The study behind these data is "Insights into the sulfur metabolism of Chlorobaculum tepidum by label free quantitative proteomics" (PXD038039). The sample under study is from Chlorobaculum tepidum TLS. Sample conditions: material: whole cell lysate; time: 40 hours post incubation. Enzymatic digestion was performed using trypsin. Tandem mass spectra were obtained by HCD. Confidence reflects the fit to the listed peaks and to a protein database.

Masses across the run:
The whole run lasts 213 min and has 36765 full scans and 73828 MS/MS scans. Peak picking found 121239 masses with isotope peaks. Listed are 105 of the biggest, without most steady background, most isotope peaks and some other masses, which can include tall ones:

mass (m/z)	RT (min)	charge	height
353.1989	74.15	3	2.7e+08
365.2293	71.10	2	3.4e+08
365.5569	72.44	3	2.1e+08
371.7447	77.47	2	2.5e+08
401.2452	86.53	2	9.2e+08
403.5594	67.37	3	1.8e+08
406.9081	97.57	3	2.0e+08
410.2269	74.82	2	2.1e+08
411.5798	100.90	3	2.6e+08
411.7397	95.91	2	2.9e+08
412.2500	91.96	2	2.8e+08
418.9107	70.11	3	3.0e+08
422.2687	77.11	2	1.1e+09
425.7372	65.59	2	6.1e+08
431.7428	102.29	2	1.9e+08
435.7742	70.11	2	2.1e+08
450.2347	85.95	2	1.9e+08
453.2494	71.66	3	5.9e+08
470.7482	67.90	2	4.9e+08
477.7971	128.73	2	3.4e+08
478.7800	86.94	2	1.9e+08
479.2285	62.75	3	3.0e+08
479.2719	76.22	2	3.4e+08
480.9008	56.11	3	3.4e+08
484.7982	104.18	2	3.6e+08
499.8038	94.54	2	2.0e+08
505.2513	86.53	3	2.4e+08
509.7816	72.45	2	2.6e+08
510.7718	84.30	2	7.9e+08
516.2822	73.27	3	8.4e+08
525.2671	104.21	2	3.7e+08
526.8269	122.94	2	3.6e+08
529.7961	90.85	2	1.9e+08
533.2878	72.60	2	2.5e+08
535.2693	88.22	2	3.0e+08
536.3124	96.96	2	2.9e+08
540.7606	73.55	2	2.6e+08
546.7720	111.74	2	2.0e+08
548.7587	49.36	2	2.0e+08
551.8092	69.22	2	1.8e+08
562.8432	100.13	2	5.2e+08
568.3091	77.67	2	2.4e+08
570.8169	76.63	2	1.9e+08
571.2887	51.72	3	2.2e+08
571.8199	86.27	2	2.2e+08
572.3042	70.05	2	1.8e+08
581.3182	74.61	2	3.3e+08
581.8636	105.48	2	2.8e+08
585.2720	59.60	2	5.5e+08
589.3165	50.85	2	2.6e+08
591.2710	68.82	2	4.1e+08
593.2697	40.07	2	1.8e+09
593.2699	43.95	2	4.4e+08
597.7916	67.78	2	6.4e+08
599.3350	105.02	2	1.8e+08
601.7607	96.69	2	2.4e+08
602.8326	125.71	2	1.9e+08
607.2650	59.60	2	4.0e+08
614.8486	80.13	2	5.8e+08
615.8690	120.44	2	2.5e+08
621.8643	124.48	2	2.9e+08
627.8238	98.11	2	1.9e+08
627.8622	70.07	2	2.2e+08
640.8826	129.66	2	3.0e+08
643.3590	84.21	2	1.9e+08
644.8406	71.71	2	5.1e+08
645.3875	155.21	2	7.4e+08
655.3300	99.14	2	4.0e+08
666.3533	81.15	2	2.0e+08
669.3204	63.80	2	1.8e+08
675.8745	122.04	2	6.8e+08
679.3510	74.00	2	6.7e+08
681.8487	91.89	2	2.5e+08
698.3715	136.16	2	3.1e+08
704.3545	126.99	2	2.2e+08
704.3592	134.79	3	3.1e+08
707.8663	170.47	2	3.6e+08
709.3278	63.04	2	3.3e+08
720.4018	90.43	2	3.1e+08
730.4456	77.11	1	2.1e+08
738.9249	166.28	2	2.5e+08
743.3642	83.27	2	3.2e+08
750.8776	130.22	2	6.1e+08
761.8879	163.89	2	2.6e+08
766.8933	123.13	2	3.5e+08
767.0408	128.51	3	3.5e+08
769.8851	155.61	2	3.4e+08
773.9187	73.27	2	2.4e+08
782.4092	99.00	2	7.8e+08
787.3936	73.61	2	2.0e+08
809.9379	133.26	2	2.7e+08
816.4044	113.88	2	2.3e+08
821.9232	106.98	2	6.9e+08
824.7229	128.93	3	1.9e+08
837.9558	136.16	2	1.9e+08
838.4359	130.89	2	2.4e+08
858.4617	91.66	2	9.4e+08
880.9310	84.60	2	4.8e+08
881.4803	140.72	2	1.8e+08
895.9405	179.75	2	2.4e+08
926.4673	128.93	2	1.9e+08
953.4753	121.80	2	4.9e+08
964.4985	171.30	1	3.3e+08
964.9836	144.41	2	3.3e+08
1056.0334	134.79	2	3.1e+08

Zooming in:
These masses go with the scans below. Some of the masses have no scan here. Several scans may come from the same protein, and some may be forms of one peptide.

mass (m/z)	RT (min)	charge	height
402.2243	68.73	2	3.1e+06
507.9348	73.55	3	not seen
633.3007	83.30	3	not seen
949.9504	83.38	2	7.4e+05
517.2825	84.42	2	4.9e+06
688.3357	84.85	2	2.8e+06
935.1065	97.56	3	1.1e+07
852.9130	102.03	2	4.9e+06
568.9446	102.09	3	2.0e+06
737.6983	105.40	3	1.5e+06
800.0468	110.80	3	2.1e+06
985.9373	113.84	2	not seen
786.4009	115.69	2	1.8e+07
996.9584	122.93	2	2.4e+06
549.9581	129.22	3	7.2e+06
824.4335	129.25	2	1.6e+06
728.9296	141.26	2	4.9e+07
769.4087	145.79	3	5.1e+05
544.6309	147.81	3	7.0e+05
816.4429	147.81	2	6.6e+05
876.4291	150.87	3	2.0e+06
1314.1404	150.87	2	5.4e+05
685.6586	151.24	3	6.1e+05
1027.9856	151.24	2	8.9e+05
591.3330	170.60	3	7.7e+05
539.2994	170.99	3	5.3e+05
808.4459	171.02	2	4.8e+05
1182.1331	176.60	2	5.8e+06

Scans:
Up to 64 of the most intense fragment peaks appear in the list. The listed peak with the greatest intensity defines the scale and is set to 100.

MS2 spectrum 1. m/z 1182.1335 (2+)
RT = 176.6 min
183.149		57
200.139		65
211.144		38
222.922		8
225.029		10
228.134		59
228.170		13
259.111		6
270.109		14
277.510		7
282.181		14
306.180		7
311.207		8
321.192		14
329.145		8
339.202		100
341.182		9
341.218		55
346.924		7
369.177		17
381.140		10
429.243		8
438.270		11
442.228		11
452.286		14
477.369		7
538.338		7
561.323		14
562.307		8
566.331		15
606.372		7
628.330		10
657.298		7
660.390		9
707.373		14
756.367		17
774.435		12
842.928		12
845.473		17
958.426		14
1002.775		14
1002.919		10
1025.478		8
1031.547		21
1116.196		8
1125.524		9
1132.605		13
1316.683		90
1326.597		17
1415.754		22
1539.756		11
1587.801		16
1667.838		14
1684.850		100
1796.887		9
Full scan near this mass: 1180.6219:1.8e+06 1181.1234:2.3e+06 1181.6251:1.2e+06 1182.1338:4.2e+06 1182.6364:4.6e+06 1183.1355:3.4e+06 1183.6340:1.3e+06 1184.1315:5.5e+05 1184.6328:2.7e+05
Best match: NLLPIQPGDVPSTWANVSDLVK
P(correct): 99%
Ions assigned:
183.149		57 "internal LP-28"
200.139		65 "a2"
211.144		38 "internal LP"
222.922		8 "?"
225.029		10 "?"
228.134		59 "b2"
228.170		13 "y2-18"
259.111		6 "?"
270.109		14 "internal PGD"
277.510		7 "?"
282.181		14 "?"
306.180		7 "?"
311.207		8 "?"
321.192		14 "?"
329.145		8 "?"
339.202		100 "internal PIQ"
341.182		9 "?"
341.218		55 "b3"
346.924		7 "?"
369.177		17 "internal PGDV"
381.140		10 "?"
429.243		8 "?"
438.270		11 "b4"
442.228		11 "?"
452.286		14 "internal LPIQ"
477.369		7 "?"
538.338		7 "?"
561.323		14 "y5"
562.307		8 "?"
566.331		15 "?"
606.372		7 "?"
628.330		10 "?"
657.298		7 "internal PSTWAN"
660.390		9 "y6"
707.373		14 "?"
756.367		17 "?"
774.435		12 "y7"
842.928		12 "y16^2"
845.473		17 "y8"
958.426		14 "?"
1002.775		14 "?"
1002.919		10 "?"
1025.478		8 "?"
1031.547		21 "y9"
1116.196		8 "?"
1125.524		9 "?"
1132.605		13 "y10"
1316.683		90 "y12"
1326.597		17 "?"
1415.754		22 "y13"
1539.756		11 "?"
1587.801		16 "y15"
1667.838		14 "y16-17"
1684.850		100 "y16"
1796.887		9 "?"

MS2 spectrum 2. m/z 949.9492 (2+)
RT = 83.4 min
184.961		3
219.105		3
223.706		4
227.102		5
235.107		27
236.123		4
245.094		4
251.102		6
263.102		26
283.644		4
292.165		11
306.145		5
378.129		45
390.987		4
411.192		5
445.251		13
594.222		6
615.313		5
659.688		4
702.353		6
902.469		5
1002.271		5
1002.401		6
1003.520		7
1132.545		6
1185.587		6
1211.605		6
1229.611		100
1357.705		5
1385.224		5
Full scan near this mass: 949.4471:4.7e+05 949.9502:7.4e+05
Best match: DFDYKPETTVQEGVNR via the M+1 peak
P(correct): 99%
Ions assigned:
184.961		3 "?"
219.105		3 "?"
223.706		4 "?"
227.102		5 "internal PE"
235.107		27 "a2"
236.123		4 "?"
245.094		4 "b2-18"
251.102		6 "?"
263.102		26 "b2"
283.644		4 "?"
292.165		11 "internal YK"
306.145		5 "?"
378.129		45 "b3"
390.987		4 "?"
411.192		5 "?"
445.251		13 "y4"
594.222		6 "?"
615.313		5 "y11^2"
659.688		4 "?"
702.353		6 "y6"
902.469		5 "y8"
1002.271		5 "?"
1002.401		6 "?"
1003.520		7 "y9"
1132.545		6 "?"
1185.587		6 "?"
1211.605		6 "y11-18"
1229.611		100 "y11"
1357.705		5 "y12"
1385.224		5 "?"

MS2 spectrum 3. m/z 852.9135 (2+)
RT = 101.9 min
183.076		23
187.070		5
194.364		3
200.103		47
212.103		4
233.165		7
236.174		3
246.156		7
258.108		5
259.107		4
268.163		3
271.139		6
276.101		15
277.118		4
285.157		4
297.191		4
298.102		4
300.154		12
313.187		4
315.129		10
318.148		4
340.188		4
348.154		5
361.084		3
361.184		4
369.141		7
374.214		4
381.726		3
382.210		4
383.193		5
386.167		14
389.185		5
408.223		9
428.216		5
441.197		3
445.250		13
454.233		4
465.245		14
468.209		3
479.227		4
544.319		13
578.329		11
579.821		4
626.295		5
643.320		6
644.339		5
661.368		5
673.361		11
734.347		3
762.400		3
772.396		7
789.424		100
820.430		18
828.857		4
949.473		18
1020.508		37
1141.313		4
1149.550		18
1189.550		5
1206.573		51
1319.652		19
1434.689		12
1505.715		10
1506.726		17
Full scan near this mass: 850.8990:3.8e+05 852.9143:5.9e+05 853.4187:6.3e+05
Best match: AQADLGEAEFEVAQAR
P(correct): 99%
Ions assigned:
183.076		23 "b2-17"
187.070		5 "internal AD"
194.364		3 "?"
200.103		47 "b2"
212.103		4 "?"
233.165		7 "?"
236.174		3 "?"
246.156		7 "y2"
258.108		5 "internal GEA"
259.107		4 "internal EF-18"
268.163		3 "?"
271.139		6 "b3"
276.101		15 "?"
277.118		4 "internal EF"
285.157		4 "?"
297.191		4 "?"
298.102		4 "?"
300.154		12 "internal ADL"
313.187		4 "?"
315.129		10 "internal QAD"
318.148		4 "?"
340.188		4 "?"
348.154		5 "internal AEF"
361.084		3 "?"
361.184		4 "?"
369.141		7 "b4-17"
374.214		4 "y3"
381.726		3 "?"
382.210		4 "?"
383.193		5 "?"
386.167		14 "b4"
389.185		5 "?"
408.223		9 "?"
428.216		5 "internal QADL"
441.197		3 "?"
445.250		13 "y4"
454.233		4 "?"
465.245		14 "?"
468.209		3 "?"
479.227		4 "?"
544.319		13 "y5"
578.329		11 "?"
579.821		4 "?"
626.295		5 "?"
643.320		6 "?"
644.339		5 "?"
661.368		5 "?"
673.361		11 "y6"
734.347		3 "?"
762.400		3 "?"
772.396		7 "?"
789.424		100 "?"
820.430		18 "y7"
828.857		4 "?"
949.473		18 "y8"
1020.508		37 "y9"
1141.313		4 "?"
1149.550		18 "y10"
1189.550		5 "y11-17"
1206.573		51 "y11"
1319.652		19 "y12"
1434.689		12 "y13"
1505.715		10 "y14"
1506.726		17 "y14+i"

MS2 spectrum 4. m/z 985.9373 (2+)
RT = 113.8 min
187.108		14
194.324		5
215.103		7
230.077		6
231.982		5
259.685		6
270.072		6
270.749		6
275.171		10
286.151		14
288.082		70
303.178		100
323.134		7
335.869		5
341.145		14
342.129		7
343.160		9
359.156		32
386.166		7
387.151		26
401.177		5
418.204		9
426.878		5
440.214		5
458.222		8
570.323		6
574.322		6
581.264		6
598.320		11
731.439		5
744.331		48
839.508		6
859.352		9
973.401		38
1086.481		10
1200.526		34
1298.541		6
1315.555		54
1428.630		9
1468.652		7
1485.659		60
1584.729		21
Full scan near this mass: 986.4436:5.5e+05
Best match: GDDVVGIDNINDYYDQR
P(correct): 99%
Ions assigned:
187.108		14 "internal DV-28"
194.324		5 "?"
215.103		7 "internal DV"
230.077		6 "internal DN"
231.982		5 "?"
259.685		6 "?"
270.072		6 "b3-18"
270.749		6 "?"
275.171		10 "?"
286.151		14 "y2-17"
288.082		70 "b3"
303.178		100 "y2"
323.134		7 "?"
335.869		5 "?"
341.145		14 "?"
342.129		7 "?"
343.160		9 "internal IDN"
359.156		32 "a4"
386.166		7 "?"
387.151		26 "b4"
401.177		5 "y3-17"
418.204		9 "y3"
426.878		5 "?"
440.214		5 "?"
458.222		8 "?"
570.323		6 "?"
574.322		6 "?"
581.264		6 "y4"
598.320		11 "?"
731.439		5 "?"
744.331		48 "y5"
839.508		6 "?"
859.352		9 "y6"
973.401		38 "y7"
1086.481		10 "y8"
1200.526		34 "y9"
1298.541		6 "?"
1315.555		54 "y10"
1428.630		9 "y11"
1468.652		7 "?"
1485.659		60 "y12"
1584.729		21 "y13"

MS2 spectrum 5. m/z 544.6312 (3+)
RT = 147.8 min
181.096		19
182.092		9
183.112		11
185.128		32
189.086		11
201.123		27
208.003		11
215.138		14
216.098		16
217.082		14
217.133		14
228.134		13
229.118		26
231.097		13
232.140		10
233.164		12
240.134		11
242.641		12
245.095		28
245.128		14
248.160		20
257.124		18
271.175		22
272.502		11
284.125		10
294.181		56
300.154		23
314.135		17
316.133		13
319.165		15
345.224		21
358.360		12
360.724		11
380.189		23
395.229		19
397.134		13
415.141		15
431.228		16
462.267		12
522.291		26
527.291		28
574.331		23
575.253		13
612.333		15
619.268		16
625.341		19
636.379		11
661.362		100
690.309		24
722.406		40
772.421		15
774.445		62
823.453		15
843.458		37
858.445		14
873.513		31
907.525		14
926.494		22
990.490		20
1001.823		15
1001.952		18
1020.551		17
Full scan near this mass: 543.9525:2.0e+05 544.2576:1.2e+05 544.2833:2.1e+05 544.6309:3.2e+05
Best match: ALDLAQM[+15.9949]VLSTQLGR
P(correct): 99%
Ions assigned:
181.096		19 "?"
182.092		9 "?"
183.112		11 "?"
185.128		32 "b2"
189.086		11 "?"
201.123		27 "?"
208.003		11 "?"
215.138		14 "?"
216.098		16 "?"
217.082		14 "?"
217.133		14 "?"
228.134		13 "?"
229.118		26 "?"
231.097		13 "?"
232.140		10 "y2"
233.164		12 "?"
240.134		11 "?"
242.641		12 "?"
245.095		28 "?"
245.128		14 "?"
248.160		20 "?"
257.124		18 "?"
271.175		22 "?"
272.502		11 "?"
284.125		10 "?"
294.181		56 "?"
300.154		23 "b3"
314.135		17 "?"
316.133		13 "?"
319.165		15 "?"
345.224		21 "y3"
358.360		12 "?"
360.724		11 "?"
380.189		23 "?"
395.229		19 "b4-18"
397.134		13 "?"
415.141		15 "?"
431.228		16 "?"
462.267		12 "?"
522.291		26 "?"
527.291		28 "?"
574.331		23 "y5"
575.253		13 "?"
612.333		15 "b6"
619.268		16 "?"
625.341		19 "?"
636.379		11 "?"
661.362		100 "y6"
690.309		24 "?"
722.406		40 "?"
772.421		15 "?"
774.445		62 "y7"
823.453		15 "?"
843.458		37 "?"
858.445		14 "b8"
873.513		31 "y8"
907.525		14 "b9-64"
926.494		22 "?"
990.490		20 "?"
1001.823		15 "?"
1001.952		18 "?"
1020.551		17 "y9"

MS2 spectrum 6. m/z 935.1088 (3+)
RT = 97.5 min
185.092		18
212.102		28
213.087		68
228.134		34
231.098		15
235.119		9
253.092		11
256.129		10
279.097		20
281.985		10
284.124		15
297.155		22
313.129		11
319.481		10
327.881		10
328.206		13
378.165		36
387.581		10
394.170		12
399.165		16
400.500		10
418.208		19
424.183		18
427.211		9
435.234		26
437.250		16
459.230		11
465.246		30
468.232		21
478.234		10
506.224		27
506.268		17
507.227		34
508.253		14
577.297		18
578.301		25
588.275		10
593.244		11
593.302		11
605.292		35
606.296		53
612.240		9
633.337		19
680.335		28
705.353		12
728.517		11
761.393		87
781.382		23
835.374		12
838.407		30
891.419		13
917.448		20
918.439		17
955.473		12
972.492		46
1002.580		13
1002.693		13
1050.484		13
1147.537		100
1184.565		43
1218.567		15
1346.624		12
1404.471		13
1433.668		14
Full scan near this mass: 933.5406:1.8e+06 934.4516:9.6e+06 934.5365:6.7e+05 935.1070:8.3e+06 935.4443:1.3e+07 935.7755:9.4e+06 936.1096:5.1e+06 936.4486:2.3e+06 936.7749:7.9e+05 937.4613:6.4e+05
Best match: VLDHPAQPNPDWSGAAPDPGTSSAPYR
P(correct): 99%
Ions assigned:
185.092		18 "internal PD-28"
212.102		28 "internal PN"
213.087		68 "internal PD"
228.134		34 "?"
231.098		15 "?"
235.119		9 "internal HP"
253.092		11 "internal DH"
256.129		10 "internal PGT"
279.097		20 "?"
281.985		10 "?"
284.124		15 "internal APD"
297.155		22 "y5^2"
313.129		11 "?"
319.481		10 "?"
327.881		10 "?"
328.206		13 "?"
378.165		36 "?"
387.581		10 "?"
394.170		12 "?"
399.165		16 "internal PDW"
400.500		10 "?"
418.208		19 "y3-17"
424.183		18 "internal PNPD"
427.211		9 "?"
435.234		26 "y3"
437.250		16 "a4"
459.230		11 "y9-18^2"
465.246		30 "b4"
468.232		21 "y9^2"
478.234		10 "b9-17^2"
506.224		27 "?"
506.268		17 "y4"
507.227		34 "?"
508.253		14 "internal PAQPN"
577.297		18 "?"
578.301		25 "?"
588.275		10 "?"
593.244		11 "?"
593.302		11 "y5"
605.292		35 "?"
606.296		53 "?"
612.240		9 "?"
633.337		19 "b6"
680.335		28 "y6"
705.353		12 "?"
728.517		11 "?"
761.393		87 "b7"
781.382		23 "y7"
835.374		12 "?"
838.407		30 "y8"
891.419		13 "?"
917.448		20 "y9-18"
918.439		17 "y9-17"
955.473		12 "b9-17"
972.492		46 "b9"
1002.580		13 "?"
1002.693		13 "?"
1050.484		13 "y10"
1147.537		100 "y11"
1184.565		43 "b11"
1218.567		15 "y12"
1346.624		12 "y14"
1404.471		13 "?"
1433.668		14 "y15"

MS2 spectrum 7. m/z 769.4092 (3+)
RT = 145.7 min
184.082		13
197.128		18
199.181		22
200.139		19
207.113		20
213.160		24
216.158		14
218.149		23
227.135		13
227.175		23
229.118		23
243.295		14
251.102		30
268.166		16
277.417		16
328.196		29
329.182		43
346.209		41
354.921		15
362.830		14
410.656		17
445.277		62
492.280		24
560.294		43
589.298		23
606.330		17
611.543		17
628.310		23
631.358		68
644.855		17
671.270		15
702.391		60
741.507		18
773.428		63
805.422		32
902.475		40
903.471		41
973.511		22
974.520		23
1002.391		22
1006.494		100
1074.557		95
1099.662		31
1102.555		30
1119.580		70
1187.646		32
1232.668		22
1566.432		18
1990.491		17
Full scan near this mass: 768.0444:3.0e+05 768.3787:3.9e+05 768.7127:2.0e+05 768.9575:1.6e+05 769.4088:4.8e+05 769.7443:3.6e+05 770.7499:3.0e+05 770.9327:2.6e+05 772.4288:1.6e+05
Best match: KSYLNAQSNLLTAEAAWVQAK
P(correct): 99%
Ions assigned:
184.082		13 "?"
197.128		18 "?"
199.181		22 "internal LL-28"
200.139		19 "y2-18"
207.113		20 "?"
213.160		24 "?"
216.158		14 "?"
218.149		23 "y2"
227.135		13 "?"
227.175		23 "internal LL"
229.118		23 "?"
243.295		14 "?"
251.102		30 "internal SY"
268.166		16 "?"
277.417		16 "?"
328.196		29 "y3-18"
329.182		43 "y3-17"
346.209		41 "y3"
354.921		15 "?"
362.830		14 "?"
410.656		17 "?"
445.277		62 "y4"
492.280		24 "b4"
560.294		43 "b10^2"
589.298		23 "b5-17"
606.330		17 "b5"
611.543		17 "?"
628.310		23 "?"
631.358		68 "y5"
644.855		17 "?"
671.270		15 "?"
702.391		60 "y6"
741.507		18 "?"
773.428		63 "y7"
805.422		32 "b7"
902.475		40 "y8"
903.471		41 "y8+i"
973.511		22 "y9"
974.520		23 "y9+i"
1002.391		22 "?"
1006.494		100 "b9"
1074.557		95 "y10"
1099.662		31 "?"
1102.555		30 "b10-17"
1119.580		70 "b10"
1187.646		32 "y11"
1232.668		22 "b11"
1566.432		18 "?"
1990.491		17 "?"

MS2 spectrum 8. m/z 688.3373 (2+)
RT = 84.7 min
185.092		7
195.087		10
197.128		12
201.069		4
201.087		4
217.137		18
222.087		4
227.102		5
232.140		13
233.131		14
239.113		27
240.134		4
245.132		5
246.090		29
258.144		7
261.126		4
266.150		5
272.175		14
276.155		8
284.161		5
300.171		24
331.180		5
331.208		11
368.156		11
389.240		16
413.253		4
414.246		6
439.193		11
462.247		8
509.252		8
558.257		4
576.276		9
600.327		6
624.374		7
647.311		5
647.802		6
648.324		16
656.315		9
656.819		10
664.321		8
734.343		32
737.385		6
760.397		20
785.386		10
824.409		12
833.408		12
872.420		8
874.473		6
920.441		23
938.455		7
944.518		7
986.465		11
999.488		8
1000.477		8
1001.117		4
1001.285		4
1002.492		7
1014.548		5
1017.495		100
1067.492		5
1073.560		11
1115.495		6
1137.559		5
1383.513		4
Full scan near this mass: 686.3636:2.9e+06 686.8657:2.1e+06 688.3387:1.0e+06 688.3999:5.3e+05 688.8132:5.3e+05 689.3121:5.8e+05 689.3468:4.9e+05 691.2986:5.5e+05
Best match: GGMLPSVSASAGGER
P(correct): 98%
Ions assigned:
185.092		7 "?"
195.087		10 "?"
197.128		12 "?"
201.069		4 "?"
201.087		4 "?"
217.137		18 "?"
222.087		4 "?"
227.102		5 "?"
232.140		13 "?"
233.131		14 "?"
239.113		27 "?"
240.134		4 "internal VSA-18"
245.132		5 "?"
246.090		29 "b3"
258.144		7 "internal VSA"
261.126		4 "?"
266.150		5 "internal PSV-18"
272.175		14 "?"
276.155		8 "?"
284.161		5 "internal PSV"
300.171		24 "?"
331.180		5 "?"
331.208		11 "?"
368.156		11 "?"
389.240		16 "?"
413.253		4 "?"
414.246		6 "?"
439.193		11 "?"
462.247		8 "?"
509.252		8 "y11^2"
558.257		4 "y6-18"
576.276		9 "y6"
600.327		6 "?"
624.374		7 "?"
647.311		5 "y7"
647.802		6 "?"
648.324		16 "?"
656.315		9 "?"
656.819		10 "?"
664.321		8 "?"
734.343		32 "y8"
737.385		6 "?"
760.397		20 "?"
785.386		10 "?"
824.409		12 "?"
833.408		12 "y9"
872.420		8 "?"
874.473		6 "?"
920.441		23 "y10"
938.455		7 "?"
944.518		7 "?"
986.465		11 "?"
999.488		8 "y11-18"
1000.477		8 "y11-17"
1001.117		4 "?"
1001.285		4 "?"
1002.492		7 "?"
1014.548		5 "?"
1017.495		100 "y11"
1067.492		5 "?"
1073.560		11 "?"
1115.495		6 "?"
1137.559		5 "?"
1383.513		4 "?"
Likely interfering peptide: M[+15.9949]LENSHWMVGR, charge 2, m/z 688.31; its peaks: y2 = 232.140; b2 = 261.126; y3 = 331.208; y4 = 462.247; y5 = 648.324; y6 = 785.386; y7 = 872.420; y8 = 986.465

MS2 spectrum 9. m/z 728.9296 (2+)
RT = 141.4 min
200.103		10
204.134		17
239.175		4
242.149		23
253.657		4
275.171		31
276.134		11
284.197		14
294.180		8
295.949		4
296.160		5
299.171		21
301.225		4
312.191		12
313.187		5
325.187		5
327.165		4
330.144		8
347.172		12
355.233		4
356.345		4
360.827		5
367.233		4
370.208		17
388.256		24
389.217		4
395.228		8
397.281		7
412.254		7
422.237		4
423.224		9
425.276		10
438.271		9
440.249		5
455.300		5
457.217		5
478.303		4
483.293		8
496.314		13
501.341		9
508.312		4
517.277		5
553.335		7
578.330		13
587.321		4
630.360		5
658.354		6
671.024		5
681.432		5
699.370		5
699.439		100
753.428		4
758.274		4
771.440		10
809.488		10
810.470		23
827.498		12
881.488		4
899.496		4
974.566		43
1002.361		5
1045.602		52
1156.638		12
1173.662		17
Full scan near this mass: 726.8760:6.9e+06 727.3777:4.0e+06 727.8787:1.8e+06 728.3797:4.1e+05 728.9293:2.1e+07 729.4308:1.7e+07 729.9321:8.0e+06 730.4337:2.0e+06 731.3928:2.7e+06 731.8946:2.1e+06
Best match: QVALAEEIATKRK
P(correct): 30%
Ions assigned:
200.103		10 "?"
204.134		17 "?"
239.175		4 "?"
242.149		23 "?"
253.657		4 "?"
275.171		31 "?"
276.134		11 "?"
284.197		14 "internal VAL"
294.180		8 "?"
295.949		4 "?"
296.160		5 "?"
299.171		21 "b3"
301.225		4 "?"
312.191		12 "?"
313.187		5 "?"
325.187		5 "?"
327.165		4 "?"
330.144		8 "?"
347.172		12 "?"
355.233		4 "internal VALA"
356.345		4 "?"
360.827		5 "?"
367.233		4 "?"
370.208		17 "?"
388.256		24 "?"
389.217		4 "?"
395.228		8 "b4-17"
397.281		7 "?"
412.254		7 "b4"
422.237		4 "?"
423.224		9 "?"
425.276		10 "?"
438.271		9 "?"
440.249		5 "?"
455.300		5 "a5"
457.217		5 "?"
478.303		4 "?"
483.293		8 "b5"
496.314		13 "?"
501.341		9 "?"
508.312		4 "?"
517.277		5 "?"
553.335		7 "?"
578.330		13 "?"
587.321		4 "?"
630.360		5 "?"
658.354		6 "?"
671.024		5 "?"
681.432		5 "?"
699.370		5 "?"
699.439		100 "?"
753.428		4 "?"
758.274		4 "?"
771.440		10 "?"
809.488		10 "?"
810.470		23 "?"
827.498		12 "?"
881.488		4 "?"
899.496		4 "?"
974.566		43 "y8"
1002.361		5 "?"
1045.602		52 "y9"
1156.638		12 "?"
1173.662		17 "?"

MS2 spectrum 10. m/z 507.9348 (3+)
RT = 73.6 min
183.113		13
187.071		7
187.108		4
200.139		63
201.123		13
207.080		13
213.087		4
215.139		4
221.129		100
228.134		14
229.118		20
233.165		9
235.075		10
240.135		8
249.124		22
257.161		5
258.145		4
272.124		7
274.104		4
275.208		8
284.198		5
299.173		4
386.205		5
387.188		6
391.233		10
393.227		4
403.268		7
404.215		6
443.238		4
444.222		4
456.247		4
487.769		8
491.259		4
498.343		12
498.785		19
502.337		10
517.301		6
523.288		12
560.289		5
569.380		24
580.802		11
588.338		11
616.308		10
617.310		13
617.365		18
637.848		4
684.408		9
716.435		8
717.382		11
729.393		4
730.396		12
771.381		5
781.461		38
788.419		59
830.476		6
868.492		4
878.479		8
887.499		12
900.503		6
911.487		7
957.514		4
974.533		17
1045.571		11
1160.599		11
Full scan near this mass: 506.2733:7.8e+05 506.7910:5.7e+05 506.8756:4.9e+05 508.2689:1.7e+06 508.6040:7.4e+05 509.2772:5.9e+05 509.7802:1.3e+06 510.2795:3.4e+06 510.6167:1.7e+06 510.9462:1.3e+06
Best match: TFIDASGNVDVQKK
P(correct): 99%
Ions assigned:
183.113		13 "?"
187.071		7 "?"
187.108		4 "?"
200.139		63 "?"
201.123		13 "?"
207.080		13 "?"
213.087		4 "?"
215.139		4 "?"
221.129		100 "a2"
228.134		14 "?"
229.118		20 "?"
233.165		9 "?"
235.075		10 "?"
240.135		8 "?"
249.124		22 "b2"
257.161		5 "?"
258.145		4 "?"
272.124		7 "?"
274.104		4 "internal DAS"
275.208		8 "y2"
284.198		5 "?"
299.173		4 "?"
386.205		5 "?"
387.188		6 "internal IDAS"
391.233		10 "?"
393.227		4 "?"
403.268		7 "y3"
404.215		6 "?"
443.238		4 "?"
444.222		4 "?"
456.247		4 "?"
487.769		8 "y9^2"
491.259		4 "?"
498.343		12 "?"
498.785		19 "?"
502.337		10 "y4"
517.301		6 "?"
523.288		12 "y10^2"
560.289		5 "?"
569.380		24 "?"
580.802		11 "y11^2"
588.338		11 "?"
616.308		10 "?"
617.310		13 "?"
617.365		18 "y5"
637.848		4 "?"
684.408		9 "?"
716.435		8 "y6"
717.382		11 "?"
729.393		4 "?"
730.396		12 "?"
771.381		5 "?"
781.461		38 "?"
788.419		59 "?"
830.476		6 "y7"
868.492		4 "?"
878.479		8 "?"
887.499		12 "y8"
900.503		6 "?"
911.487		7 "?"
957.514		4 "y9-17"
974.533		17 "y9"
1045.571		11 "y10"
1160.599		11 "y11"

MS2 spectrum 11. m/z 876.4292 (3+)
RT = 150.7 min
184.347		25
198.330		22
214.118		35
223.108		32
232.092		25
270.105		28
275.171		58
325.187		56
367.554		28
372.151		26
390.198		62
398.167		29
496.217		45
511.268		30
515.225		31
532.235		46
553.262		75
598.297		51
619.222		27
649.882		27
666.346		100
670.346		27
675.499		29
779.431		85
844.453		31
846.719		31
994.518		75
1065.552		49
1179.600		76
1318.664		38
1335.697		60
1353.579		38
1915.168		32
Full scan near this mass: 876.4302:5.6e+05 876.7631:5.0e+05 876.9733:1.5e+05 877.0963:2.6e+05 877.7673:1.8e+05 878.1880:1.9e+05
Best match: SGSSAAAPVGAWSYGVNASQLLYDGAK
P(correct): 90%
Ions assigned:
184.347		25 "?"
198.330		22 "?"
214.118		35 "internal VN"
223.108		32 "?"
232.092		25 "b3"
270.105		28 "?"
275.171		58 "y3"
325.187		56 "internal APVG"
367.554		28 "?"
372.151		26 "b5-18"
390.198		62 "y4"
398.167		29 "?"
496.217		45 "?"
511.268		30 "internal PVGAW"
515.225		31 "?"
532.235		46 "b7"
553.262		75 "y5"
598.297		51 "internal PVGAWS"
619.222		27 "?"
649.882		27 "?"
666.346		100 "y6"
670.346		27 "?"
675.499		29 "?"
779.431		85 "y7"
844.453		31 "?"
846.719		31 "?"
994.518		75 "y9"
1065.552		49 "y10"
1179.600		76 "y11"
1318.664		38 "y13-17"
1335.697		60 "y13"
1353.579		38 "?"
1915.168		32 "?"

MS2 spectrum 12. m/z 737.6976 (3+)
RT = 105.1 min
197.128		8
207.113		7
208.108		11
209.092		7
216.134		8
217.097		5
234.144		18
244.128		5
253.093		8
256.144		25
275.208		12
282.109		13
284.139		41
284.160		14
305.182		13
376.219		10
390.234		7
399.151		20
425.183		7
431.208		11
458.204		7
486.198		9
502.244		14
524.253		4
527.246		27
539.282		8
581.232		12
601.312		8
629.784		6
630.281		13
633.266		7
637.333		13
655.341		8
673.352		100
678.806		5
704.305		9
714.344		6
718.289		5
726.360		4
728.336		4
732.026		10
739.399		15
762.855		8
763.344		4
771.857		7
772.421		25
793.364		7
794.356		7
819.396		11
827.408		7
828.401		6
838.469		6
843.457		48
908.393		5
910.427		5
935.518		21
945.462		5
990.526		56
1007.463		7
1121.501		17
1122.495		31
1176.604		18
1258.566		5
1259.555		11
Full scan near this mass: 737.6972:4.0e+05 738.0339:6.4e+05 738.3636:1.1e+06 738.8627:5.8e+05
Best match: QPFSVHDNVDHPVSLYAASK
P(correct): 90%
Ions assigned:
197.128		8 "?"
207.113		7 "?"
208.108		11 "b2-18"
209.092		7 "b2-17"
216.134		8 "y2-18"
217.097		5 "?"
234.144		18 "y2"
244.128		5 "?"
253.093		8 "?"
256.144		25 "?"
275.208		12 "?"
282.109		13 "?"
284.139		41 "?"
284.160		14 "internal PVS"
305.182		13 "y3"
376.219		10 "y4"
390.234		7 "?"
399.151		20 "?"
425.183		7 "?"
431.208		11 "?"
458.204		7 "?"
486.198		9 "?"
502.244		14 "?"
524.253		4 "?"
527.246		27 "?"
539.282		8 "y5"
581.232		12 "?"
601.312		8 "?"
629.784		6 "b11-18^2"
630.281		13 "b11-17^2"
633.266		7 "?"
637.333		13 "?"
655.341		8 "?"
673.352		100 "?"
678.806		5 "b12-17^2"
704.305		9 "?"
714.344		6 "?"
718.289		5 "?"
726.360		4 "?"
728.336		4 "b13-17^2"
732.026		10 "precursor-17^3"
739.399		15 "y7"
762.855		8 "?"
763.344		4 "?"
771.857		7 "b14-17^2"
772.421		25 "?"
793.364		7 "b7-18"
794.356		7 "?"
819.396		11 "?"
827.408		7 "?"
828.401		6 "b15-17^2"
838.469		6 "y8"
843.457		48 "?"
908.393		5 "b8-17"
910.427		5 "?"
935.518		21 "y9"
945.462		5 "?"
990.526		56 "?"
1007.463		7 "b9-17"
1121.501		17 "b10-18"
1122.495		31 "b10-17"
1176.604		18 "?"
1258.566		5 "b11-18"
1259.555		11 "?"
Likely interfering peptide: DSPWFAVPADDKK, charge 2, m/z 738.36; its peaks: y2 = 275.208; y3 = 390.234; b4 = 486.198; b5 = 633.266; y6 = 673.352; b6 = 704.305; y7 = 772.421; y8 = 843.457; y9 = 990.526; y10 = 1176.604

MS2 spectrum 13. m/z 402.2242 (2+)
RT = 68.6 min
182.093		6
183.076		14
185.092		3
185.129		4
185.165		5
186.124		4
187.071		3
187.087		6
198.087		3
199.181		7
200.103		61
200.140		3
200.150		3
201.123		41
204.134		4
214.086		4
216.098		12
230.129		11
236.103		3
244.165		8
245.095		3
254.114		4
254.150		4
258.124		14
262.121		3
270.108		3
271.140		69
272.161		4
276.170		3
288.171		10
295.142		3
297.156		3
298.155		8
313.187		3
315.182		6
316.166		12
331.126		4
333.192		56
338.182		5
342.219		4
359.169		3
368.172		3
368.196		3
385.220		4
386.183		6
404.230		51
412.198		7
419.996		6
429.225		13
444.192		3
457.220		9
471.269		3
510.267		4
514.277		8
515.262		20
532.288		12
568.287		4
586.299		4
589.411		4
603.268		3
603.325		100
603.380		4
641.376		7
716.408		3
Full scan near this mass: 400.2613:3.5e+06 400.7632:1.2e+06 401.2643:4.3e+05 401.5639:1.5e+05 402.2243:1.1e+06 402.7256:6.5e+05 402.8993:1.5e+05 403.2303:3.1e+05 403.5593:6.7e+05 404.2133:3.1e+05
Best match: SLAQAWK
P(correct): 99%
Ions assigned:
182.093		6 "?"
183.076		14 "?"
185.092		3 "?"
185.129		4 "internal LA"
185.165		5 "?"
186.124		4 "?"
187.071		3 "?"
187.087		6 "?"
198.087		3 "?"
199.181		7 "?"
200.103		61 "internal AQ"
200.140		3 "?"
200.150		3 "?"
201.123		41 "b2"
204.134		4 "?"
214.086		4 "?"
216.098		12 "?"
230.129		11 "internal AW-28"
236.103		3 "?"
244.165		8 "a3"
245.095		3 "?"
254.114		4 "?"
254.150		4 "b3-18"
258.124		14 "internal AW"
262.121		3 "?"
270.108		3 "?"
271.140		69 "internal AQA"
272.161		4 "b3"
276.170		3 "?"
288.171		10 "?"
295.142		3 "?"
297.156		3 "?"
298.155		8 "?"
313.187		3 "internal LAQ"
315.182		6 "y2-18"
316.166		12 "y2-17"
331.126		4 "?"
333.192		56 "y2"
338.182		5 "?"
342.219		4 "?"
359.169		3 "?"
368.172		3 "?"
368.196		3 "?"
385.220		4 "?"
386.183		6 "internal QAW"
404.230		51 "y3"
412.198		7 "?"
419.996		6 "?"
429.225		13 "?"
444.192		3 "?"
457.220		9 "internal AQAW"
471.269		3 "?"
510.267		4 "?"
514.277		8 "y4-18"
515.262		20 "y4-17"
532.288		12 "y4"
568.287		4 "?"
586.299		4 "y5-17"
589.411		4 "?"
603.268		3 "?"
603.325		100 "y5"
603.380		4 "?"
641.376		7 "?"
716.408		3 "y6"

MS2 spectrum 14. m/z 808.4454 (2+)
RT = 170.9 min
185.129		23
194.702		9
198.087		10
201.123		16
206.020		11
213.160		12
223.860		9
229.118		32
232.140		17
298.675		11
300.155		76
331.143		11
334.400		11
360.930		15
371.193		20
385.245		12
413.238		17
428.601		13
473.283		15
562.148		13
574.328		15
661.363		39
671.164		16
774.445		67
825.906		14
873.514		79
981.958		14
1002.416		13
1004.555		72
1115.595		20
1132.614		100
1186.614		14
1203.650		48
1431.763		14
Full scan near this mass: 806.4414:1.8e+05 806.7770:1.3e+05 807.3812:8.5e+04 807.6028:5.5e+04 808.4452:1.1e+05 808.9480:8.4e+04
Relative to scan 5, this peptide measures about 16.00 Da lighter. The peaks in common include scan 5's b2, b3, y2, y5, y6, y7 and y8. Moved by the same mass: that scan's y9 to 1004.555.
Best match: ALDLAQMVLSTQLGR
P(correct): 99%
Ions assigned:
185.129		23 "b2"
194.702		9 "?"
198.087		10 "?"
201.123		16 "internal LS"
206.020		11 "?"
213.160		12 "internal VL"
223.860		9 "?"
229.118		32 "internal LD"
232.140		17 "y2"
298.675		11 "?"
300.155		76 "b3"
331.143		11 "internal AQM"
334.400		11 "?"
360.930		15 "?"
371.193		20 "?"
385.245		12 "a4"
413.238		17 "b4"
428.601		13 "?"
473.283		15 "y4"
562.148		13 "?"
574.328		15 "y5"
661.363		39 "y6"
671.164		16 "?"
774.445		67 "y7"
825.906		14 "?"
873.514		79 "y8"
981.958		14 "?"
1002.416		13 "?"
1004.555		72 "y9"
1115.595		20 "y10-17"
1132.614		100 "y10"
1186.614		14 "y11-17"
1203.650		48 "y11"
1431.763		14 "y13"

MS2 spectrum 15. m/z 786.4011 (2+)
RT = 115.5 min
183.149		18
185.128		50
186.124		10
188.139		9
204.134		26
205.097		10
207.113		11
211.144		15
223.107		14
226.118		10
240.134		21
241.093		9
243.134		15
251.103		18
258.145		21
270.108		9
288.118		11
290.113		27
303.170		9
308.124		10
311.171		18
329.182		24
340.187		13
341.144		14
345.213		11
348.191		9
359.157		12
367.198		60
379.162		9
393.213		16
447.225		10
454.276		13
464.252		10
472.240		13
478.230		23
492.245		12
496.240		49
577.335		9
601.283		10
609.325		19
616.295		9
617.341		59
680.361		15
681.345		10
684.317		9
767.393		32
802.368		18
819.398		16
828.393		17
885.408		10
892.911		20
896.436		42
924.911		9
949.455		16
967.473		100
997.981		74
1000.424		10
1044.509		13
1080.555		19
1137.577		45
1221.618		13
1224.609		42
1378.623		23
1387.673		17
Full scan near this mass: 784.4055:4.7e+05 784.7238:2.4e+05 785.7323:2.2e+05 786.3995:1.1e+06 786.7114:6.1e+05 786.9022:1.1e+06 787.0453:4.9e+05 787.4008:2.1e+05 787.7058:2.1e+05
Best match: LAYSGIAESAIEYGK
P(correct): 99%
Ions assigned:
183.149		18 "?"
185.128		50 "b2"
186.124		10 "y2-18"
188.139		9 "?"
204.134		26 "y2"
205.097		10 "?"
207.113		11 "?"
211.144		15 "?"
223.107		14 "internal YS-28"
226.118		10 "?"
240.134		21 "internal SGI-18"
241.093		9 "?"
243.134		15 "internal IE"
251.103		18 "internal YS"
258.145		21 "internal SGI"
270.108		9 "internal AES-18"
288.118		11 "internal AES"
290.113		27 "internal YSG-18"
303.170		9 "?"
308.124		10 "internal YSG"
311.171		18 "?"
329.182		24 "internal SGIA"
340.187		13 "?"
341.144		14 "?"
345.213		11 "?"
348.191		9 "b3"
359.157		12 "internal AESA"
367.198		60 "y3"
379.162		9 "internal AYSG"
393.213		16 "?"
447.225		10 "?"
454.276		13 "?"
464.252		10 "a5"
472.240		13 "?"
478.230		23 "y4-18"
492.245		12 "b5"
496.240		49 "y4"
577.335		9 "?"
601.283		10 "?"
609.325		19 "y5"
616.295		9 "?"
617.341		59 "?"
680.361		15 "y6"
681.345		10 "?"
684.317		9 "?"
767.393		32 "y7"
802.368		18 "?"
819.398		16 "?"
828.393		17 "?"
885.408		10 "?"
892.911		20 "?"
896.436		42 "y8"
924.911		9 "?"
949.455		16 "y9-18"
967.473		100 "y9"
997.981		74 "?"
1000.424		10 "?"
1044.509		13 "?"
1080.555		19 "y10"
1137.577		45 "y11"
1221.618		13 "?"
1224.609		42 "y12"
1378.623		23 "?"
1387.673		17 "y13"

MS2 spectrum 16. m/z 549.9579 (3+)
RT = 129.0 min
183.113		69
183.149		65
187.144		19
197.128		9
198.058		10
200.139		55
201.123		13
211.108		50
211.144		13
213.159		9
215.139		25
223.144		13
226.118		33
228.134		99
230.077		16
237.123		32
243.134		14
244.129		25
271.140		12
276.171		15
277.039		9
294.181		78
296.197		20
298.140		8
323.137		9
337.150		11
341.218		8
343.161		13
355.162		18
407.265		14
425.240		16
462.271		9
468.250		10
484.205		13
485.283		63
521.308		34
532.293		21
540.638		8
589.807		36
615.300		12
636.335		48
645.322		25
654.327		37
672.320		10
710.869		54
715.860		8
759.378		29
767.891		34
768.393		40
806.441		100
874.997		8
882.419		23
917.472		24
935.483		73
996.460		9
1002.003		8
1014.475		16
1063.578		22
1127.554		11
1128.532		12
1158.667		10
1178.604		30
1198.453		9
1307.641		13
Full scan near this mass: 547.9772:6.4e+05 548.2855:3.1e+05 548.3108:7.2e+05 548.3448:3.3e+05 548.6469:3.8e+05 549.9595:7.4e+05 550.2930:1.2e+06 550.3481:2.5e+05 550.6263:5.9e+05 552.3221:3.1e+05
Best match: LNLEDKEGIDNLFK
P(correct): 99%
Ions assigned:
183.113		69 "?"
183.149		65 "?"
187.144		19 "?"
197.128		9 "?"
198.058		10 "?"
200.139		55 "a2"
201.123		13 "?"
211.108		50 "b2-17"
211.144		13 "?"
213.159		9 "?"
215.139		25 "internal LE-28"
223.144		13 "?"
226.118		33 "?"
228.134		99 "b2"
230.077		16 "internal DN"
237.123		32 "?"
243.134		14 "internal LE"
244.129		25 "internal DK"
271.140		12 "?"
276.171		15 "y2-18"
277.039		9 "?"
294.181		78 "y2"
296.197		20 "?"
298.140		8 "?"
323.137		9 "?"
337.150		11 "?"
341.218		8 "b3"
343.161		13 "internal IDN"
355.162		18 "?"
407.265		14 "y3"
425.240		16 "?"
462.271		9 "?"
468.250		10 "y8^2"
484.205		13 "?"
485.283		63 "?"
521.308		34 "y4"
532.293		21 "y9^2"
540.638		8 "?"
589.807		36 "y10^2"
615.300		12 "?"
636.335		48 "y5"
645.322		25 "y11-18^2"
654.327		37 "y11^2"
672.320		10 "?"
710.869		54 "y12^2"
715.860		8 "?"
759.378		29 "y13-17^2"
767.891		34 "y13^2"
768.393		40 "y13^2+i"
806.441		100 "y7"
874.997		8 "?"
882.419		23 "b8-17"
917.472		24 "y8-18"
935.483		73 "y8"
996.460		9 "?"
1002.003		8 "?"
1014.475		16 "?"
1063.578		22 "y9"
1127.554		11 "b10"
1128.532		12 "?"
1158.667		10 "?"
1178.604		30 "y10"
1198.453		9 "?"
1307.641		13 "y11"

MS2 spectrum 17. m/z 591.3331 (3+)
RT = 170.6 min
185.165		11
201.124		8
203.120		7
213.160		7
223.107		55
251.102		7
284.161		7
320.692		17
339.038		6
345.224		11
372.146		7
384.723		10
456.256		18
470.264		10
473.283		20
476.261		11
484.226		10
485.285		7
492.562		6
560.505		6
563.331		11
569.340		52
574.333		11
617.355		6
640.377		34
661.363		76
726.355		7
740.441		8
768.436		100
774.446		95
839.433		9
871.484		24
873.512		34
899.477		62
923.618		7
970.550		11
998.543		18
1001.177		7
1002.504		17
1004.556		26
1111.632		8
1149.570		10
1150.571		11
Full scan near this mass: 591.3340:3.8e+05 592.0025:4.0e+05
Relative to scan 14, the neutral mass is about 156.10 Da heavier. Shared peaks include scan 14's y4, y5, y6, y7, y8 and y9. Shifted by that mass: scan 14's b3 to 456.256 (b4 here), b4 to 569.340 (b5 here).
Best match: RALDLAQMVLSTQLGR
P(correct): 99%
Ions assigned:
185.165		11 "internal VL-28"
201.124		8 "internal LS"
203.120		7 "?"
213.160		7 "internal VL"
223.107		55 "?"
251.102		7 "?"
284.161		7 "?"
320.692		17 "b6^2"
339.038		6 "?"
345.224		11 "y3"
372.146		7 "?"
384.723		10 "b7^2"
456.256		18 "b4"
470.264		10 "?"
473.283		20 "y4"
476.261		11 "?"
484.226		10 "?"
485.285		7 "?"
492.562		6 "?"
560.505		6 "?"
563.331		11 "?"
569.340		52 "b5"
574.333		11 "y5"
617.355		6 "?"
640.377		34 "b6"
661.363		76 "y6"
726.355		7 "?"
740.441		8 "a7"
768.436		100 "b7"
774.446		95 "y7"
839.433		9 "?"
871.484		24 "a8"
873.512		34 "y8"
899.477		62 "b8"
923.618		7 "?"
970.550		11 "a9"
998.543		18 "b9"
1001.177		7 "?"
1002.504		17 "?"
1004.556		26 "y9"
1111.632		8 "b10"
1149.570		10 "?"
1150.571		11 "?"
Likely interfering peptide: SYATSIFYLLEHGDR, charge 3, m/z 591.29; its peaks: b2 = 251.102; y4 = 484.226; y6 = 726.355; y7 = 839.433; y8 = 1002.504; y9 = 1149.570

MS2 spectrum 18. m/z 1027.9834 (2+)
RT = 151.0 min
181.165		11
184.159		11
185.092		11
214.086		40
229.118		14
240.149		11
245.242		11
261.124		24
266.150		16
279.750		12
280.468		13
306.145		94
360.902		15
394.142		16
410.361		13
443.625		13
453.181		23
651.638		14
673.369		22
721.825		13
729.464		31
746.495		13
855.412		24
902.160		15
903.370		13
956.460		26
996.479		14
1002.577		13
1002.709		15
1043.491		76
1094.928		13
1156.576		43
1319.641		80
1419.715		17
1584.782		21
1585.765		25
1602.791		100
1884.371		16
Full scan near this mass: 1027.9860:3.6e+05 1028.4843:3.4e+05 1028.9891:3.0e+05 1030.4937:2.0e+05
Best match: SAFM[+15.9949]PSVYLSTGFGNSAFR
P(correct): 90%
Ions assigned:
181.165		11 "?"
184.159		11 "?"
185.092		11 "internal PS"
214.086		40 "?"
229.118		14 "?"
240.149		11 "?"
245.242		11 "?"
261.124		24 "?"
266.150		16 "?"
279.750		12 "?"
280.468		13 "?"
306.145		94 "b3"
360.902		15 "?"
394.142		16 "?"
410.361		13 "?"
443.625		13 "?"
453.181		23 "b4"
651.638		14 "?"
673.369		22 "?"
721.825		13 "?"
729.464		31 "?"
746.495		13 "?"
855.412		24 "y8"
902.160		15 "?"
903.370		13 "?"
956.460		26 "y9"
996.479		14 "?"
1002.577		13 "?"
1002.709		15 "?"
1043.491		76 "y10"
1094.928		13 "?"
1156.576		43 "y11"
1319.641		80 "y12"
1419.715		17 "?"
1584.782		21 "y15-18"
1585.765		25 "y15-17"
1602.791		100 "y15"
1884.371		16 "?"

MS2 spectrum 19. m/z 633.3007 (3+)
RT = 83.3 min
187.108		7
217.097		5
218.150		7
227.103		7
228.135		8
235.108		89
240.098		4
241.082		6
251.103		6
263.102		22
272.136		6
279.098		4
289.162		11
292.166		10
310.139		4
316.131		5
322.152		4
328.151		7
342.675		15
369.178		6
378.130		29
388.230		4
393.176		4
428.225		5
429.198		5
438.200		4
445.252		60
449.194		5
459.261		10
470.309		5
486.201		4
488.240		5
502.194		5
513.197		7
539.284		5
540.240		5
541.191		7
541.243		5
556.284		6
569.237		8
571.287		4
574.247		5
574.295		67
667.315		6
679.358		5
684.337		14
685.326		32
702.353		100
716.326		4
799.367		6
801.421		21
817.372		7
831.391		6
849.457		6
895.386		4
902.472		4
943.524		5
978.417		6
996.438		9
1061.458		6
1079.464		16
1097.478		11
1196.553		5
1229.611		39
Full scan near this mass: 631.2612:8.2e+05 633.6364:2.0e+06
Best match: DFDYKPETTVQEGVNR
P(correct): 99%
Ions assigned:
187.108		7 "?"
217.097		5 "?"
218.150		7 "?"
227.103		7 "internal PE"
228.135		8 "internal VQ"
235.108		89 "a2"
240.098		4 "?"
241.082		6 "?"
251.103		6 "internal DY-28"
263.102		22 "b2"
272.136		6 "y2-17"
279.098		4 "internal DY"
289.162		11 "y2"
292.166		10 "internal YK"
310.139		4 "internal PET-18"
316.131		5 "?"
322.152		4 "?"
328.151		7 "internal PET"
342.675		15 "y6-18^2"
369.178		6 "?"
378.130		29 "b3"
388.230		4 "y3"
393.176		4 "?"
428.225		5 "y4-17"
429.198		5 "internal PETT"
438.200		4 "?"
445.252		60 "y4"
449.194		5 "?"
459.261		10 "?"
470.309		5 "?"
486.201		4 "?"
488.240		5 "?"
502.194		5 "?"
513.197		7 "a4"
539.284		5 "?"
540.240		5 "b9-18^2"
541.191		7 "b4"
541.243		5 "?"
556.284		6 "y5-18"
569.237		8 "?"
571.287		4 "?"
574.247		5 "?"
574.295		67 "y5"
667.315		6 "?"
679.358		5 "y12^2"
684.337		14 "y6-18"
685.326		32 "y6-17"
702.353		100 "y6"
716.326		4 "?"
799.367		6 "?"
801.421		21 "y7"
817.372		7 "?"
831.391		6 "?"
849.457		6 "?"
895.386		4 "b7"
902.472		4 "y8"
943.524		5 "?"
978.417		6 "b8-18"
996.438		9 "b8"
1061.458		6 "?"
1079.464		16 "b9-18"
1097.478		11 "b9"
1196.553		5 "b10"
1229.611		39 "y11"

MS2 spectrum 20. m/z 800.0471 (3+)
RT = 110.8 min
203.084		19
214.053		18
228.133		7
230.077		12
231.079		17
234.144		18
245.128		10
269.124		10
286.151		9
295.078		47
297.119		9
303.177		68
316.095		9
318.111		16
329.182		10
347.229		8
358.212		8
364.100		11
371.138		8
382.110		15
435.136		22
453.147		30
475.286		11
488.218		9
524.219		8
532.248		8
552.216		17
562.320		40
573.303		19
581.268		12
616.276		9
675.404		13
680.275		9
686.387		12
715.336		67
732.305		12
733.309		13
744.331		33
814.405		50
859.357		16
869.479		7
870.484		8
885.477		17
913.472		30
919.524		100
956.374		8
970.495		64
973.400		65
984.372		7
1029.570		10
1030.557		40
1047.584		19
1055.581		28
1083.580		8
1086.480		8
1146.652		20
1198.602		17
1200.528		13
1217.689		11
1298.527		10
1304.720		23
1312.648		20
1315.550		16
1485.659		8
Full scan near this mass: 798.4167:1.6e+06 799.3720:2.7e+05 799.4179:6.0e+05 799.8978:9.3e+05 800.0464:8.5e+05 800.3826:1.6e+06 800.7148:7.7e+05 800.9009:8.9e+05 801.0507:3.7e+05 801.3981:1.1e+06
Against scan 4, the neutral mass is about 427.26 Da heavier. Recurring here: that scan's y4, y5, y6, y7, y8, y9, y10 and y12. Shifted by that mass: that scan's b3 to 715.336 (b7 here), b4 to 814.405 (b8 here).
Best match: LASRGDDVVGIDNINDYYDQR
P(correct): 99%
Ions assigned:
203.084		19 "?"
214.053		18 "?"
228.133		7 "internal NI"
230.077		12 "internal DN"
231.079		17 "?"
234.144		18 "?"
245.128		10 "?"
269.124		10 "?"
286.151		9 "y2-17"
295.078		47 "?"
297.119		9 "?"
303.177		68 "y2"
316.095		9 "?"
318.111		16 "?"
329.182		10 "?"
347.229		8 "?"
358.212		8 "?"
364.100		11 "?"
371.138		8 "?"
382.110		15 "?"
435.136		22 "?"
453.147		30 "?"
475.286		11 "?"
488.218		9 "?"
524.219		8 "?"
532.248		8 "?"
552.216		17 "?"
562.320		40 "?"
573.303		19 "?"
581.268		12 "y4"
616.276		9 "?"
675.404		13 "?"
680.275		9 "?"
686.387		12 "?"
715.336		67 "b7"
732.305		12 "?"
733.309		13 "?"
744.331		33 "y5"
814.405		50 "b8"
859.357		16 "y6"
869.479		7 "?"
870.484		8 "?"
885.477		17 "a9"
913.472		30 "b9"
919.524		100 "?"
956.374		8 "y7-17"
970.495		64 "b10"
973.400		65 "y7"
984.372		7 "?"
1029.570		10 "?"
1030.557		40 "?"
1047.584		19 "?"
1055.581		28 "a11"
1083.580		8 "b11"
1086.480		8 "y8"
1146.652		20 "?"
1198.602		17 "b12"
1200.528		13 "y9"
1217.689		11 "?"
1298.527		10 "y10-17"
1304.720		23 "?"
1312.648		20 "b13"
1315.550		16 "y10"
1485.659		8 "y12"
Likely interfering peptide: M[+15.9949]M[+15.9949]SAVQPFISGAISK, charge 2, m/z 799.90; its peaks: y2 = 234.144; b2 = 295.078; y3 = 347.229; b3 = 382.110; b4 = 453.147; y5 = 475.286; b5 = 552.216; y6 = 562.320; y7 = 675.404; b6 = 680.275; y9 = 919.524; y10 = 1047.584; y11 = 1146.652; y12 = 1217.689; y13 = 1304.720

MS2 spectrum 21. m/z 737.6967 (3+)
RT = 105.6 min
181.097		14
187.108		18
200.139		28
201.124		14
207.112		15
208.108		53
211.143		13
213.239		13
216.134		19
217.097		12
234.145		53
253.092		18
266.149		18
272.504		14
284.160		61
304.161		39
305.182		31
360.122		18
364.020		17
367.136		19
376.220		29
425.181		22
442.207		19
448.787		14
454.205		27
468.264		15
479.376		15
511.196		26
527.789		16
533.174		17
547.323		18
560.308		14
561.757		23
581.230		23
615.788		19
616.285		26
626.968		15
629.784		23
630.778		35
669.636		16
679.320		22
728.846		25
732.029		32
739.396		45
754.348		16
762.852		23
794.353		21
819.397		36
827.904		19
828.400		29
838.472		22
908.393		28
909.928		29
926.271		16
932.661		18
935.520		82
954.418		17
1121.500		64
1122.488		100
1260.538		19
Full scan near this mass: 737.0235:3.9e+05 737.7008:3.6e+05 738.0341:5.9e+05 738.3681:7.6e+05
The same precursor as scan 12. Recurring here: that scan's y2, y3, y4, y7, y8 and y9.
Best match: QPFSVHDNVDHPVSLYAASK
P(correct): 90%
Ions assigned:
181.097		14 "?"
187.108		18 "internal SV"
200.139		28 "?"
201.124		14 "internal SL"
207.112		15 "?"
208.108		53 "b2-18"
211.143		13 "?"
213.239		13 "?"
216.134		19 "y2-18"
217.097		12 "?"
234.145		53 "y2"
253.092		18 "internal HD"
266.149		18 "internal PVS-18"
272.504		14 "?"
284.160		61 "internal PVS"
304.161		39 "?"
305.182		31 "y3"
360.122		18 "?"
364.020		17 "?"
367.136		19 "internal HDN"
376.220		29 "y4"
425.181		22 "?"
442.207		19 "b4-18"
448.787		14 "?"
454.205		27 "b8-18^2"
468.264		15 "y9^2"
479.376		15 "?"
511.196		26 "?"
527.789		16 "y10-18^2"
533.174		17 "?"
547.323		18 "?"
560.308		14 "internal PVSLY"
561.757		23 "?"
581.230		23 "?"
615.788		19 "?"
616.285		26 "?"
626.968		15 "?"
629.784		23 "b11-18^2"
630.778		35 "?"
669.636		16 "?"
679.320		22 "b6-17"
728.846		25 "?"
732.029		32 "precursor-17^3"
739.396		45 "y7"
754.348		16 "?"
762.852		23 "?"
794.353		21 "b7-17"
819.397		36 "?"
827.904		19 "b15-18^2"
828.400		29 "b15-17^2"
838.472		22 "y8"
908.393		28 "b8-17"
909.928		29 "b16-17^2"
926.271		16 "?"
932.661		18 "?"
935.520		82 "y9"
954.418		17 "?"
1121.500		64 "b10-18"
1122.488		100 "b10-17"
1260.538		19 "?"

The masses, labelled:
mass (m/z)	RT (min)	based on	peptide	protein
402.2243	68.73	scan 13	SLAQAWK	FusA/NodT family protein (Q8KFF1)
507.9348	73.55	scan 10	TFIDASGNVDVQKK	FusA/NodT family protein (Q8KFF1)
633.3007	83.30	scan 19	DFDYKPETTVQEGVNR	NAD-dependent epimerase/dehydratase family protein (Q8KFU2)
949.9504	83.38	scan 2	DFDYKPETTVQEGVNR via the M+1 peak	NAD-dependent epimerase/dehydratase family protein (Q8KFU2)
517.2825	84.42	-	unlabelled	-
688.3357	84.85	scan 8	GGMLPSVSASAGGER	FusA/NodT family protein (Q8KFF1)
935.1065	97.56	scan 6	VLDHPAQPNPDWSGAAPDPGTSSAPYR	NAD-dependent epimerase/dehydratase family protein (Q8KFU2)
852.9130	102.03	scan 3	AQADLGEAEFEVAQAR	FusA/NodT family protein (Q8KFF1)
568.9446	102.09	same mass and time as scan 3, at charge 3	AQADLGEAEFEVAQAR	FusA/NodT family protein (Q8KFF1)
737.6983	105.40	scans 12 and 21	QPFSVHDNVDHPVSLYAASK	NAD-dependent epimerase/dehydratase family protein (Q8KFU2)
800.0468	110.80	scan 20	LASRGDDVVGIDNINDYYDQR	NAD-dependent epimerase/dehydratase family protein (Q8KFU2)
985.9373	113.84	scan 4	GDDVVGIDNINDYYDQR	NAD-dependent epimerase/dehydratase family protein (Q8KFU2)
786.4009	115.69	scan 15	LAYSGIAESAIEYGK	NAD-dependent epimerase/dehydratase family protein (Q8KFU2)
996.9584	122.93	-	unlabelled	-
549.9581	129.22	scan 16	LNLEDKEGIDNLFK	NAD-dependent epimerase/dehydratase family protein (Q8KFU2)
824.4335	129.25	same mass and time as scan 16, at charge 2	LNLEDKEGIDNLFK	NAD-dependent epimerase/dehydratase family protein (Q8KFU2)
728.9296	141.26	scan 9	QVALAEEIATKRK (only a guess)	FusA/NodT family protein (Q8KFF1), if the peptide is right
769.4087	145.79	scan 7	KSYLNAQSNLLTAEAAWVQAK	FusA/NodT family protein (Q8KFF1)
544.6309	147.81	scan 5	ALDLAQM[+15.9949]VLSTQLGR	FusA/NodT family protein (Q8KFF1)
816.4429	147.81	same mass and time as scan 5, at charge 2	ALDLAQM[+15.9949]VLSTQLGR	FusA/NodT family protein (Q8KFF1)
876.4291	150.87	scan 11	SGSSAAAPVGAWSYGVNASQLLYDGAK	FusA/NodT family protein (Q8KFF1)
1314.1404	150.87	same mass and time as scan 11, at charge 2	SGSSAAAPVGAWSYGVNASQLLYDGAK	FusA/NodT family protein (Q8KFF1)
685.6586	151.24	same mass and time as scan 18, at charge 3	SAFM[+15.9949]PSVYLSTGFGNSAFR	FusA/NodT family protein (Q8KFF1)
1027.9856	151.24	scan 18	SAFM[+15.9949]PSVYLSTGFGNSAFR	FusA/NodT family protein (Q8KFF1)
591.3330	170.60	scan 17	RALDLAQMVLSTQLGR	FusA/NodT family protein (Q8KFF1)
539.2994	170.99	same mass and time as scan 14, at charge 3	ALDLAQMVLSTQLGR	FusA/NodT family protein (Q8KFF1)
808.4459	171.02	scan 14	ALDLAQMVLSTQLGR	FusA/NodT family protein (Q8KFF1)
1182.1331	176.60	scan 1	NLLPIQPGDVPSTWANVSDLVK	NAD-dependent epimerase/dehydratase family protein (Q8KFU2)

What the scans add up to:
- Scans 1, 2, 4, 6, 12, 15, 16, 19, 20 and 21: 8 peptides of NAD-dependent epimerase/dehydratase family protein (CT0230, Q8KFU2). These scans cover residues 20-40, 46-60, 75-88, 152-171, 246-272 and 302-339 of its 350 residues.
- Scans 3, 5, 7, 8, 10, 11, 13, 14, 17 and 18: 9 peptides of FusA/NodT family protein (CT0376, Q8KFF1). These scans cover residues 77-118, 196-227, 280-298, 351-371 and 409-429 of its 436 residues. Scan 9 may belong here too.